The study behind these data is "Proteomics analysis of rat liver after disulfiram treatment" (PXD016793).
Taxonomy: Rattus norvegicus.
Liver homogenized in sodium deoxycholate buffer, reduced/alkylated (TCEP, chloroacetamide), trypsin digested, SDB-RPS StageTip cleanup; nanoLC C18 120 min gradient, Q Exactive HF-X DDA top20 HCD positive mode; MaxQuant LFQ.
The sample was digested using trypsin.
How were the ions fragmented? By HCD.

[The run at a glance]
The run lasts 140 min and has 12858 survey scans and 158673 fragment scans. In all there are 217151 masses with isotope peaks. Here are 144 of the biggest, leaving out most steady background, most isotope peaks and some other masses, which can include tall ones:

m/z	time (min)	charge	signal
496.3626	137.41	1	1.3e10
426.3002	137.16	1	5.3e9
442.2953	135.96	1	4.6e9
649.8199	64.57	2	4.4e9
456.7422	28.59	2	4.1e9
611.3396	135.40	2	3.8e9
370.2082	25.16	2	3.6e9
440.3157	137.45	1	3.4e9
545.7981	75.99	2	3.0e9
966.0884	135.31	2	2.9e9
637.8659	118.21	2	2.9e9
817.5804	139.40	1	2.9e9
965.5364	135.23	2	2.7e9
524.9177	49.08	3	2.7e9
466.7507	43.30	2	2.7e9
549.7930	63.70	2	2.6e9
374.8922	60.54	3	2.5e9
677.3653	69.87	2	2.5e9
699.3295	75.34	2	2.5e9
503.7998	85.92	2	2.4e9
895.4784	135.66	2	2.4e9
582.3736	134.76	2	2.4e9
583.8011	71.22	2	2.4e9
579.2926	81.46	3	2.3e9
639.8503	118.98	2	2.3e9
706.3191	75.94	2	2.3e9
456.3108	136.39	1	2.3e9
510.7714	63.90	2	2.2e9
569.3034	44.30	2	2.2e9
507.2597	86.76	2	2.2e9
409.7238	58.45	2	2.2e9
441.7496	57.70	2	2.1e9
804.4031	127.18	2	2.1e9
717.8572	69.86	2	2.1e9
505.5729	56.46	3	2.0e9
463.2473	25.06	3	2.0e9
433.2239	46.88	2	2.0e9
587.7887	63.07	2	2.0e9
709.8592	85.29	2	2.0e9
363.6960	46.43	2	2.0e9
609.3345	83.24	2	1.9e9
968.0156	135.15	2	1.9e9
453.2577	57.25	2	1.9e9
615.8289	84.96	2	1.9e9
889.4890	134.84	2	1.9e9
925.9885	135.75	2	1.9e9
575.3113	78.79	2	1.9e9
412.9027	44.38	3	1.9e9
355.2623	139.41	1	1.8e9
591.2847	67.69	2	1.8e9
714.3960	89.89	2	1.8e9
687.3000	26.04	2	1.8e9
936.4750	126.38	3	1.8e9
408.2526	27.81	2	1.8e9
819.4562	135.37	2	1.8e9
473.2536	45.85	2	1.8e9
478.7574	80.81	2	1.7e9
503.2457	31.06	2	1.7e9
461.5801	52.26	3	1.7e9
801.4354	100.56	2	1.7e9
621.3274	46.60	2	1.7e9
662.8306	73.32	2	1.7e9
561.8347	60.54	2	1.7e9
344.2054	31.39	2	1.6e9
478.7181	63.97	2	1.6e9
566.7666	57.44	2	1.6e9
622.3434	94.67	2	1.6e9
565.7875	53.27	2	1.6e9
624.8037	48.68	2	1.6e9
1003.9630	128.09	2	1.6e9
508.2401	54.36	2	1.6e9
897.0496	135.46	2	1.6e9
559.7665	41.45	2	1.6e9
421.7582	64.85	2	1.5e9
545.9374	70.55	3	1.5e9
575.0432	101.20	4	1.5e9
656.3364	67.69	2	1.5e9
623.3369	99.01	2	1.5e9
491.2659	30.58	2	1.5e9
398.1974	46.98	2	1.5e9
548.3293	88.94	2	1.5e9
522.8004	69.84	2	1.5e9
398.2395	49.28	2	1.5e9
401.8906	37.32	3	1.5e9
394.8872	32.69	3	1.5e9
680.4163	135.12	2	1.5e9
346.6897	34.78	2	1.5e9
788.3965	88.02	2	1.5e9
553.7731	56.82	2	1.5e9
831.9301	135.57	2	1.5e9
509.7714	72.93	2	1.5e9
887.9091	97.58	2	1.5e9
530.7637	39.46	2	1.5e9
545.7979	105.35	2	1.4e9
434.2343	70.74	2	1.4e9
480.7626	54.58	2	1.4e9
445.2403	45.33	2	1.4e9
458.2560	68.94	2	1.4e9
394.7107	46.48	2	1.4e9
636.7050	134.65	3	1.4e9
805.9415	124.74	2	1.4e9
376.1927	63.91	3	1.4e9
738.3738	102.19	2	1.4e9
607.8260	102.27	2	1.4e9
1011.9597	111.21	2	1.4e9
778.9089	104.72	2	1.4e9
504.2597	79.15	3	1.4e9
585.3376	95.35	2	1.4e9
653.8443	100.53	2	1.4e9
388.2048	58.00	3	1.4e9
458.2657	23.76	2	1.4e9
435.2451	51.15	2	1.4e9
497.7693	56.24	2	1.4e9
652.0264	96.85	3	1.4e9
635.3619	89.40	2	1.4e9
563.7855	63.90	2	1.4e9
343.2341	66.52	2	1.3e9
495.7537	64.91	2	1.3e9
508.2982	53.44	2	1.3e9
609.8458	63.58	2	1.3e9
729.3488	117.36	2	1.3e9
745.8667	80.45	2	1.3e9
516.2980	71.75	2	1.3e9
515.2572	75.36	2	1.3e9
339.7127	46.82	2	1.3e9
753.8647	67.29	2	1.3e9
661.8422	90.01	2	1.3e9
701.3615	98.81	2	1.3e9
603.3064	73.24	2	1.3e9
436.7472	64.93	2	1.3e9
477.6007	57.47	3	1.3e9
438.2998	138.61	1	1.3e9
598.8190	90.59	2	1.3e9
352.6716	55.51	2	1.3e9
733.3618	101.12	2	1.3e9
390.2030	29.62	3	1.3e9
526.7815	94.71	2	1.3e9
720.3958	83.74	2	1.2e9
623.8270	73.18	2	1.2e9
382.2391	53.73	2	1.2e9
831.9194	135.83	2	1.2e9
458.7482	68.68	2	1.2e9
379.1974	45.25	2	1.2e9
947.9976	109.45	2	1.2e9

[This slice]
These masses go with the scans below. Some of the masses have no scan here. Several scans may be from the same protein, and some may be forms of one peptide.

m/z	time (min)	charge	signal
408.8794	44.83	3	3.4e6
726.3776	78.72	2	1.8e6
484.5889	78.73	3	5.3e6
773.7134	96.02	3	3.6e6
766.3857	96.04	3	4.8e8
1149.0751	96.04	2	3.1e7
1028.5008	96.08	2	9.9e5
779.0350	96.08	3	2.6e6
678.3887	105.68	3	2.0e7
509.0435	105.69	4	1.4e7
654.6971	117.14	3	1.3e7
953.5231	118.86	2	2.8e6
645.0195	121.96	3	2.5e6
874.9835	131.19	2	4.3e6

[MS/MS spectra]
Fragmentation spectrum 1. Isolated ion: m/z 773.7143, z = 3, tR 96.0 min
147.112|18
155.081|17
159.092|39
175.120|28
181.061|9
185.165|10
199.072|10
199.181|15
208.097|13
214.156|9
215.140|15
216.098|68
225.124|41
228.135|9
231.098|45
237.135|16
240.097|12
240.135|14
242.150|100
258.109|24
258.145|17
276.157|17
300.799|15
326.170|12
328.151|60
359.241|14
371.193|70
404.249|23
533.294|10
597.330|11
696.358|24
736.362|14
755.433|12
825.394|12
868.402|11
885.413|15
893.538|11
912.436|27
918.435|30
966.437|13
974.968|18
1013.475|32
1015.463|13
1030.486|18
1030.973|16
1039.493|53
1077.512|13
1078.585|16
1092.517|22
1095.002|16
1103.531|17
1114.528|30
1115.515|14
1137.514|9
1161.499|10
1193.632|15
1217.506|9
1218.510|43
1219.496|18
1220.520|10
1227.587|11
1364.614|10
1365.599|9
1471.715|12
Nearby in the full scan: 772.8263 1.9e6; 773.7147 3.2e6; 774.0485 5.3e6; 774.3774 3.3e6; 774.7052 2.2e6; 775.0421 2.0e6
Fragment assignments: 147.112 [y1 +K], 276.157 [y2 +E], 404.249 [y3 +K], 533.294 [y4 +E], 696.358 [y5 +Y], 825.394 [y6 +E], 912.436 [y7 +S], 1013.475 [y8 +T], 1114.528 [y9 +T], 1227.587 [y10 +I], 1364.614 [y11 +D(na)], 918.435 [y15^2+], 974.968 [y16^2+ +I], 1039.493 [y17^2+ +E], 1103.531 [y18^2+ +Q], 242.150 [b2 +IQ], 371.193 [b3 +E], 1092.517 [b9], 258.145 [y2-18], 1030.486 [y17-18^2+], 1030.973 [y17-17^2+], 1095.002 [y18-17^2+], 225.124 [b2-17], 214.156 [a2], 215.140 [IT internal], 231.098 [TE internal], 240.097 [QE-18 internal], 258.109 [QE internal]
Call: IQEITEQLDITTSEYEKEK + a sodium ion in place of a proton (+21.982 Da) (site open) [90%]

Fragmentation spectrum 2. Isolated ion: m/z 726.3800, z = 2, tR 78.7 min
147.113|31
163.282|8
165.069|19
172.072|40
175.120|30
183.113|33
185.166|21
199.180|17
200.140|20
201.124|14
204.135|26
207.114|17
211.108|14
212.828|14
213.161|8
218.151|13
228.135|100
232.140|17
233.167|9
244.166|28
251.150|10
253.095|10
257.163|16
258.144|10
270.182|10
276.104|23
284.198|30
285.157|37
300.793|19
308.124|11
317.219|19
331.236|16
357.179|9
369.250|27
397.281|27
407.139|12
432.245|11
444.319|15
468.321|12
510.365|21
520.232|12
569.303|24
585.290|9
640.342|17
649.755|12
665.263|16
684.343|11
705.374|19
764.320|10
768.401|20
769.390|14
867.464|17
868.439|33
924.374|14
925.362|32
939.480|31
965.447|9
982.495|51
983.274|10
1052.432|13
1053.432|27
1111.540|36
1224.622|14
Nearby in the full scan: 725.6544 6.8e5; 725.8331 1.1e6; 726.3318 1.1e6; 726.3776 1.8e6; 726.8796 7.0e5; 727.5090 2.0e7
Fragment assignments: 147.113 [y1 +K], 204.135 [y2 +G], 317.219 [y3 +L], 432.245 [y4 +D], 569.303 [y5 +H], 640.342 [y6 +A], 768.401 [y7 +Q], 867.464 [y8 +V], 982.495 [y9 +D], 1111.540 [y10 +E], 1224.622 [y11 +L], 228.135 [b2 +LN], 585.290 [b5 +LED], 211.108 [b2-17], 200.140 [a2], 357.179 [NLE internal]
Call: LNLEDVQAHDLGK [99%]

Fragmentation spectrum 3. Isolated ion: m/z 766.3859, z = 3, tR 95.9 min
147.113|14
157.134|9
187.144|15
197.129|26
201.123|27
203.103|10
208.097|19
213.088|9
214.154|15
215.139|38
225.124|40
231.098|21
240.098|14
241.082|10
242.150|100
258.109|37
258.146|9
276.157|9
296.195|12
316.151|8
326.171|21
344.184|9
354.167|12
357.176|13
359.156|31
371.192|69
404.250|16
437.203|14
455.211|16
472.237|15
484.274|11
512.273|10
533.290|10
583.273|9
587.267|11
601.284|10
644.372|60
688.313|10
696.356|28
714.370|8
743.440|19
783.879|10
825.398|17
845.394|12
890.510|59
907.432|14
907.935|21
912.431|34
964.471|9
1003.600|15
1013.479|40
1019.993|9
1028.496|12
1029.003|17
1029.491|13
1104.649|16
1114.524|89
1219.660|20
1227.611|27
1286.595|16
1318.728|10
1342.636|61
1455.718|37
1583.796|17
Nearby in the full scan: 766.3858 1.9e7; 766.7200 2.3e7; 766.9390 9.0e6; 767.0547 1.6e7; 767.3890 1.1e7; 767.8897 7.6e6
Compared with scan 1, this peptide measures about 21.99 Da lighter. The peaks in common include scan 1's y3, y4, y5, y6, y7, y8, y9 and y10. Shifted by that mass, divided by the ion's charge: that scan's y11 to 1342.636, y15^2+ to 907.432, y17^2+ to 1028.496.
Fragment assignments: 147.113 [y1 +K], 276.157 [y2 +E], 404.250 [y3 +K], 533.290 [y4 +E], 696.356 [y5 +Y], 825.398 [y6 +E], 912.431 [y7 +S], 1013.479 [y8 +T], 1114.524 [y9 +T], 1227.611 [y10 +I], 1342.636 [y11 +D], 1455.718 [y12 +L], 907.432 [y15^2+ +TEQ], 1028.496 [y17^2+ +EI], 242.150 [b2 +IQ], 371.192 [b3 +E], 484.274 [b4 +I], 714.370 [b6 +TE], 258.146 [y2-18], 783.879 [y13-17^2+], 1019.993 [y17-17^2+], 225.124 [b2-17], 354.167 [b3-17], 214.154 [a2], 203.103 [TT internal], 213.088 [TE-18 internal], 231.098 [TE internal], 240.098 [QE-18 internal], 258.109 [QE internal], 326.171 [EIT-18 internal], 344.184 [EIT internal], 357.176 [QLD internal], 359.156 [TEQ internal], 472.237 [QEIT internal], 907.935 [y15^2+ iso1], 1029.003 [y17^2+ iso1]
Call: IQEITEQLDITTSEYEKEK [99%]
Likely interfering peptide: LTVDTIFVPNTGKK, 2+, precursor 766.94. Ions: 215.139 [b2], 644.372 [y6], 743.440 [y7], 890.510 [y8], 1219.660 [y11], 1318.728 [y12]

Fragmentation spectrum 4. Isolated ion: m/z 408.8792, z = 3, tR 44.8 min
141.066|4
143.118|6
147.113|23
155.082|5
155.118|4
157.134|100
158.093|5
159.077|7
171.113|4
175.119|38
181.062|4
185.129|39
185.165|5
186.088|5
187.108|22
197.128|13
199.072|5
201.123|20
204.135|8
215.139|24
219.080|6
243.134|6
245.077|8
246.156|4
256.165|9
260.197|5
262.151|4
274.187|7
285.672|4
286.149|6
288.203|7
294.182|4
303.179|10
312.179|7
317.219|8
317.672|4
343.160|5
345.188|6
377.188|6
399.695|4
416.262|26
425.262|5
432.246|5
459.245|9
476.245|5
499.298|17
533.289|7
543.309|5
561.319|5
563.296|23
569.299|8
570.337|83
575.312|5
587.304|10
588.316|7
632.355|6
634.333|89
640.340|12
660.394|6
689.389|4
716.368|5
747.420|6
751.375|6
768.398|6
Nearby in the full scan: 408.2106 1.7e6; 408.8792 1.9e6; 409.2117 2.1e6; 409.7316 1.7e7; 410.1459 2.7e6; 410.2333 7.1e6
Relative to scan 2, the neutral mass is about 227.13 Da lighter. Shared peaks include that scan's y1, y2, y3, y4, y5, y6 and y7.
Fragment assignments: 147.113 [y1 +K], 204.135 [y2 +G], 317.219 [y3 +L], 432.246 [y4 +D], 569.299 [y5 +H], 640.340 [y6 +A], 768.398 [y7 +Q], 243.134 [b2 +LE], 187.108 [y2-17], 751.375 [y7-17], 215.139 [a2]
Call: LEDVQAHDLGK [99%]

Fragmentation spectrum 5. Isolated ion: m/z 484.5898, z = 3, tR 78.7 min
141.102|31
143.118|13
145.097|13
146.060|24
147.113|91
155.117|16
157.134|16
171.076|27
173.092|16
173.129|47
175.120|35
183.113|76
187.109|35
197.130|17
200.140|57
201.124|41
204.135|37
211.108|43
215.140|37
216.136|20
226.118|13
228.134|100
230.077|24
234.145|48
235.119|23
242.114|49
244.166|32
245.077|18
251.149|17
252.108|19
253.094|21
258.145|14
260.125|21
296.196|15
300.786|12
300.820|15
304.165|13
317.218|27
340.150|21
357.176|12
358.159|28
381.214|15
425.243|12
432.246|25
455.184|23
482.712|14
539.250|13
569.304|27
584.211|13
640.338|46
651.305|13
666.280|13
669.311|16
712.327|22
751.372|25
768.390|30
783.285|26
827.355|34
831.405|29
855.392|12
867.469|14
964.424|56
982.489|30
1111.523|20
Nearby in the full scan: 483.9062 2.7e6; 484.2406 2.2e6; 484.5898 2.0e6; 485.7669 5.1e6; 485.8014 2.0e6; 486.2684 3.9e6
The same neutral mass as scan 2, in a different charge state and at about the same time. The peaks in common include that scan's y3, y4, y5, y6, y7, y8, y9 and y10.
Fragment assignments: 147.113 [y1 +K], 204.135 [y2 +G], 317.218 [y3 +L], 432.246 [y4 +D], 569.304 [y5 +H], 640.338 [y6 +A], 768.390 [y7 +Q], 867.469 [y8 +V], 982.489 [y9 +D], 1111.523 [y10 +E], 228.134 [b2 +LN], 187.109 [y2-17], 751.372 [y7-17], 211.108 [b2-17], 200.140 [a2], 340.150 [LED-18 internal], 357.176 [NLE internal], 358.159 [LED internal]
Call: LNLEDVQAHDLGK [99%]

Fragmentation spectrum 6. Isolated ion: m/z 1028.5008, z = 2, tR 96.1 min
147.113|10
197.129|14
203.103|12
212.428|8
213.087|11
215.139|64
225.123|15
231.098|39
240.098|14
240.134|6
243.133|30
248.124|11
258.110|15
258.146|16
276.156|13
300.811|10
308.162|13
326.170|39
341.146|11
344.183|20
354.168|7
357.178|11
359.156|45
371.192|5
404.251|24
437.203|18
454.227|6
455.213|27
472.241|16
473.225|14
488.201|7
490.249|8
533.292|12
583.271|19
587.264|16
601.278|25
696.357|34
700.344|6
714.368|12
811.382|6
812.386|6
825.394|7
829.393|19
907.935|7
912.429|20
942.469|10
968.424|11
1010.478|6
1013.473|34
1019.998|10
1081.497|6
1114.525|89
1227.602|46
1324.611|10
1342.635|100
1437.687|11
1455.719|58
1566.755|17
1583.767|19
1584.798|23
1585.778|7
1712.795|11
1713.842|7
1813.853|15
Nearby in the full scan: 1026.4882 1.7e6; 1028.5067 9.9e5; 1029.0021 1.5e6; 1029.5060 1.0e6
Against scan 3, the neutral mass is about 241.15 Da lighter. The peaks in common include that scan's y5, y6, y7, y8, y9, y10, y11 and y12. Moved by the same mass: that scan's b4 to 243.133 (b2 here), b6 to 473.225 (b4 here).
Fragment assignments: 147.113 [y1 +K], 276.156 [y2 +E], 404.251 [y3 +K], 533.292 [y4 +E], 696.357 [y5 +Y], 825.394 [y6 +E], 912.429 [y7 +S], 1013.473 [y8 +T], 1114.525 [y9 +T], 1227.602 [y10 +I], 1342.635 [y11 +D], 1455.719 [y12 +L], 1583.767 [y13 +Q], 1712.795 [y14 +E], 1813.853 [y15 +T], 243.133 [b2 +EI], 344.183 [b3 +T], 473.225 [b4 +E], 601.278 [b5 +Q], 714.368 [b6 +L], 829.393 [b7 +D], 942.469 [b8 +I], 258.146 [y2-18], 1324.611 [y11-18], 1437.687 [y12-18], 1566.755 [y13-17], 225.123 [b2-18], 326.170 [b3-18], 455.213 [b4-18], 583.271 [b5-18], 811.382 [b7-18], 215.139 [a2], 1019.998 [precursor-17^2+], 203.103 [TT internal], 213.087 [TE-18 internal], 231.098 [TE internal], 240.098 [EQ-18 internal], 258.110 [EQ internal], 341.146 [TEQ-18 internal], 357.178 [QLD internal], 359.156 [TEQ internal], 371.192 [EQL internal], 472.241 [ITEQ internal], 812.386 [b7-18 iso1]
Call: EITEQLDITTSEYEKEK [99%]

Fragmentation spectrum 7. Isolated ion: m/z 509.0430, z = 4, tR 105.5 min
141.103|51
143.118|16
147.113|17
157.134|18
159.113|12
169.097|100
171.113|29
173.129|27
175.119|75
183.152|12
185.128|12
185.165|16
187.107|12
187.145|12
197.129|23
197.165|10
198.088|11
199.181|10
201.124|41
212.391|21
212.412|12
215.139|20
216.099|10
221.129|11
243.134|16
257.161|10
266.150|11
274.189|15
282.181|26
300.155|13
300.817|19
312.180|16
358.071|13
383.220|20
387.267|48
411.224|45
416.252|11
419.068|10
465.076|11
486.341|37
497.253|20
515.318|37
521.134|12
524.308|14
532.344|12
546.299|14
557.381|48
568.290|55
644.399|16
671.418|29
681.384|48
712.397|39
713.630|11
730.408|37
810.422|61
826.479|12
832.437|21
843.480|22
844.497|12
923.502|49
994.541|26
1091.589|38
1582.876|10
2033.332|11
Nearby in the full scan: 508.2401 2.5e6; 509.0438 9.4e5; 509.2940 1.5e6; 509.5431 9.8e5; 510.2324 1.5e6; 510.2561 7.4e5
Fragment assignments: 175.119 [y1 +R], 312.180 [y2 +H], 383.220 [y3 +A], 497.253 [y4 +N], 568.290 [y5 +A], 681.384 [y6 +I], 810.422 [y7 +E], 923.502 [y8 +L], 994.541 [y9 +A], 1091.589 [y10 +P], 546.299 [y10^2+], 416.252 [b4], 515.318 [b5 +V], 730.408 [b7 +QS], 843.480 [b8 +I], 712.397 [b7-18], 826.479 [b8-17], 282.181 [PAL internal], 411.224 [PALE internal], 524.308 [PALEI internal]
Call: KISSVQSIVPALEIANAHR [99%]

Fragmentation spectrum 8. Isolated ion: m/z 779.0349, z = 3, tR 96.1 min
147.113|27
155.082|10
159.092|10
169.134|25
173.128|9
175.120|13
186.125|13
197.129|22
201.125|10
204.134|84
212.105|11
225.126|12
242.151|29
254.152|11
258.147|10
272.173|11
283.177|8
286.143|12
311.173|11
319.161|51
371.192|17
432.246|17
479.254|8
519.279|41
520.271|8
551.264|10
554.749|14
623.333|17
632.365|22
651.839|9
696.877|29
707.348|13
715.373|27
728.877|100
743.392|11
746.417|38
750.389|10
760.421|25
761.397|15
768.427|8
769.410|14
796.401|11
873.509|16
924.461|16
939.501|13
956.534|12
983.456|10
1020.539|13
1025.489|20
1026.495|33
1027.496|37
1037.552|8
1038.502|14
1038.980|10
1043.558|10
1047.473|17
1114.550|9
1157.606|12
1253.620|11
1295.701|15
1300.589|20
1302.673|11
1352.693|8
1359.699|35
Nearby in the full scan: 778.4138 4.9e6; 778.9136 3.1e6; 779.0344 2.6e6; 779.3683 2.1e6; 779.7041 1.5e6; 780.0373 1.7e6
Fragment assignments: no assignments
Call: unknown

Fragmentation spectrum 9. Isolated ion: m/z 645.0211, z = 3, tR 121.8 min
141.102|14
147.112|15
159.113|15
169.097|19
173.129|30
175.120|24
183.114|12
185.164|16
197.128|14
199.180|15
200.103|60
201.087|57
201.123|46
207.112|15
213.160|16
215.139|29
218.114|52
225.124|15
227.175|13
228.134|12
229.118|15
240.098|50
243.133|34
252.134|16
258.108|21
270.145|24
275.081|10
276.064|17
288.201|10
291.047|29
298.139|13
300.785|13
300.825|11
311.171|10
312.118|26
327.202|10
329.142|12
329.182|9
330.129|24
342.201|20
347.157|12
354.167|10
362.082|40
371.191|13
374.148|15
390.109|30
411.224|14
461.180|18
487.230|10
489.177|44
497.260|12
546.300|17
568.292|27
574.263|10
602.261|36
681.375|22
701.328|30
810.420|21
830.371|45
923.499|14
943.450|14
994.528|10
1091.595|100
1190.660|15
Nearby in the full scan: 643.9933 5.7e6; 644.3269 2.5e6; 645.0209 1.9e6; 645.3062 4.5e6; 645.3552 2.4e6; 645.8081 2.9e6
Fragment assignments: 175.120 [y1 +R], 497.260 [y4 +NAH], 568.292 [y5 +A], 681.375 [y6 +I], 810.420 [y7 +E], 923.499 [y8 +L], 994.528 [y9 +A], 1091.595 [y10 +P], 546.300 [y10^2+], 1190.660 [y11 +V], 201.123 [b2 +IS], 183.114 [b2-18], 298.139 [b3-18], 173.129 [a2], 311.171 [QSI-18 internal], 329.182 [QSI internal], 411.224 [PALE internal]
Call: ISS(fo)VQSIVPALEIANAHR [40%]; alternatively ISSVQS(fo)IVPALEIANAHR [30%]; alternatively IS(fo)SVQSIVPALEIANAHR [10%]
Same sequence; the site is what is uncertain.

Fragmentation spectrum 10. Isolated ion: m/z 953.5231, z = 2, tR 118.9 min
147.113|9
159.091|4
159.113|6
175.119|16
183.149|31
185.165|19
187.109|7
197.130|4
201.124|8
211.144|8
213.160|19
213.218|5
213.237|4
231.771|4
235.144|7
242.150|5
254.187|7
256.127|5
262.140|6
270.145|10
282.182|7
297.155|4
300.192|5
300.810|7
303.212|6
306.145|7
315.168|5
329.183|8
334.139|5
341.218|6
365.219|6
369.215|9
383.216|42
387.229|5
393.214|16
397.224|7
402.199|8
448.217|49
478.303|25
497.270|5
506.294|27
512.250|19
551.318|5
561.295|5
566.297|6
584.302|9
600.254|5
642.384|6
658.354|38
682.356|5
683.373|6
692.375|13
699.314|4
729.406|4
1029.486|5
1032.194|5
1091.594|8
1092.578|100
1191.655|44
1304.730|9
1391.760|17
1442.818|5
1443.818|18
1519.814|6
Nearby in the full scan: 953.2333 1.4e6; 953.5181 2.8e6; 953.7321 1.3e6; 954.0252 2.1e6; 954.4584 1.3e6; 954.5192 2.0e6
Fragment assignments: 175.119 [y1 +R], 383.216 [y3 +AH], 682.356 [y6 +IAN(deam)], 1092.578 [y10], 1191.655 [y11 +V], 1304.730 [y12 +I], 1391.760 [y13 +S], 1519.814 [y14 +Q], 201.124 [b2 +IS], 387.229 [b4 +SV], 270.145 [b3-18], 369.215 [b4-18], 497.270 [b5-18], 584.302 [b6-18], 282.182 [PAL internal], 297.155 [SVQ-18 internal], 300.192 [SIV internal], 315.168 [SVQ internal], 329.183 [QSI internal], 402.199 [SSVQ internal]
Call: ISSVQSIVPALEIAN(deam)AHR [98%]

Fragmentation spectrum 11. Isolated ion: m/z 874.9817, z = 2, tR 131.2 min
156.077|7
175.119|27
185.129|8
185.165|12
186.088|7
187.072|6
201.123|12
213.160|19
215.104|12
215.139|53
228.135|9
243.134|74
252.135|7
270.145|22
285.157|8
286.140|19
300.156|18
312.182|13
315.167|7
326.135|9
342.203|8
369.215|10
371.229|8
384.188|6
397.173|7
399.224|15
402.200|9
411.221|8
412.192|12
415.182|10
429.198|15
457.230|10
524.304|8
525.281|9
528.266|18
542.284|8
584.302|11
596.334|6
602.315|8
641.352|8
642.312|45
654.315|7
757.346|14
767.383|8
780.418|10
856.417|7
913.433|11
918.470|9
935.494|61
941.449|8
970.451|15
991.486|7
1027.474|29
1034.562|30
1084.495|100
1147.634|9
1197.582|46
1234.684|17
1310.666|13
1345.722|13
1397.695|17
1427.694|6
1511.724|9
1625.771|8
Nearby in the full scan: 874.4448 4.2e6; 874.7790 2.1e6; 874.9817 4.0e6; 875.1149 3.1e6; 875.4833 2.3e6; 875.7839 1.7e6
Relative to scan 10, the neutral mass is about 157.08 Da lighter. Shared peaks include scan 10's b2. Shifted by that mass: scan 10's y6 to 525.281 (y5 here), y10 to 935.494 (y9 here), y11 to 1034.562 (y10 here), y12 to 1147.634 (y11 here), y13 to 1234.684 (y12 here).
Fragment assignments: 156.077 [y1 +H], 412.192 [y4 +ANA], 525.281 [y5 +I], 654.315 [y6 +E], 935.494 [y9 +PAL], 1034.562 [y10 +V], 1147.634 [y11 +I], 1234.684 [y12 +S], 201.123 [b2 +IS], 602.315 [b6], 918.470 [y9-17], 1345.722 [y13-17], 270.145 [b3-18], 369.215 [b4-18], 584.302 [b6-18], 315.167 [SVQ internal], 402.200 [SSVQ internal], 411.221 [PALE internal], 524.304 [PALEI internal]
Call: ISSVQSIVPALEIANAH [99%]

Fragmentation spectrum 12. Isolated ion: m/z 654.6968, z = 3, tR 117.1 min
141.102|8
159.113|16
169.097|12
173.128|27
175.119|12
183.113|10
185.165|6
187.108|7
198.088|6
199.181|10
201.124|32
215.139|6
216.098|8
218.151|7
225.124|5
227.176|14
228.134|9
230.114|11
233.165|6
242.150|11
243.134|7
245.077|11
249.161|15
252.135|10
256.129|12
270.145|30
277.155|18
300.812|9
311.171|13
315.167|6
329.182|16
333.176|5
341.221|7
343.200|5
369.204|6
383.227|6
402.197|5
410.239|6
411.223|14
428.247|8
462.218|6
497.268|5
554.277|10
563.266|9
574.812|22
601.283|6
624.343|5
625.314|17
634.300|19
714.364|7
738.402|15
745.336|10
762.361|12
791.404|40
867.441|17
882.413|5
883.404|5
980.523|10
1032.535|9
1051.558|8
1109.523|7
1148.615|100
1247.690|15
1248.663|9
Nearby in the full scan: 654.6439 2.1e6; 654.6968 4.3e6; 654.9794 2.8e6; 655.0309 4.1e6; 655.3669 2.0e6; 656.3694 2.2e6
Relative to scan 10, the neutral mass is about 56.04 Da heavier. Shared peaks include scan 10's b2 and y1. Shifted by that mass: scan 10's y6 to 738.402, y10 to 1148.615, y11 to 1247.690.
Fragment assignments: 175.119 [y1 +R], 554.277 [y4 +NAH(cam)], 625.314 [y5 +A], 738.402 [y6 +I], 867.441 [y7 +E], 980.523 [y8 +L], 1051.558 [y9 +A], 1148.615 [y10 +P], 574.812 [y10^2+], 1247.690 [y11 +V], 624.343 [y11^2+], 201.124 [b2 +IS], 183.113 [b2-18], 270.145 [b3-18], 497.268 [b5-18], 173.128 [a2], 141.102 [PA-28 internal], 159.113 [SV-28 internal], 169.097 [PA internal], 187.108 [SV internal], 198.088 [QS-18 internal], 215.139 [LE-28 internal], 216.098 [QS internal], 225.124 [LE-18 internal], 228.134 [VQ internal], 243.134 [LE internal], 311.171 [QSI-18 internal], 315.167 [SVQ internal], 329.182 [QSI internal], 402.197 [SSVQ internal], 411.223 [PALE internal], 428.247 [VQSI internal]
Call: ISSVQSIVPALEIANAH(cam)R [75%]

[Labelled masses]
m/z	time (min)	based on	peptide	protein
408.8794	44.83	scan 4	LEDVQAHDLGK	Hspd1
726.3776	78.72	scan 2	LNLEDVQAHDLGK	Hspd1
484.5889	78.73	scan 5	LNLEDVQAHDLGK	Hspd1
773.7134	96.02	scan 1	IQEITEQLDITTSEYEKEK + a sodium ion in place of a proton (+21.982 Da) (site open)	Hspd1
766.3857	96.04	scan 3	IQEITEQLDITTSEYEKEK	Hspd1
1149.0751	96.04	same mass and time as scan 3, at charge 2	IQEITEQLDITTSEYEKEK	Hspd1
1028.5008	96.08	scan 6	EITEQLDITTSEYEKEK	Hspd1
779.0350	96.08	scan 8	unassigned	-
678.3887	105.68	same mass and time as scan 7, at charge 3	KISSVQSIVPALEIANAHR	Hspd1
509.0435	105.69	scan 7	KISSVQSIVPALEIANAHR	Hspd1
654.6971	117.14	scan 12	ISSVQSIVPALEIANAH(cam)R (uncertain)	Hspd1, if the peptide is right
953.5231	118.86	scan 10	ISSVQSIVPALEIAN(deam)AHR	Hspd1
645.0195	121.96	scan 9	ISS(fo)VQSIVPALEIANAHR (only a guess)	Hspd1, if the peptide is right
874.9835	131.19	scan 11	ISSVQSIVPALEIANAH	Hspd1

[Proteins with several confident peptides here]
- Scans 1, 2, 3, 4, 5, 6, 7, 10 and 11: 7 peptides of 60 kDa heat shock protein, mitochondrial (Hspd1, P63039). These scans cover residues 250-268, 332-344 and 371-389 of its 573 residues. Scans 9 and 12 may belong here too.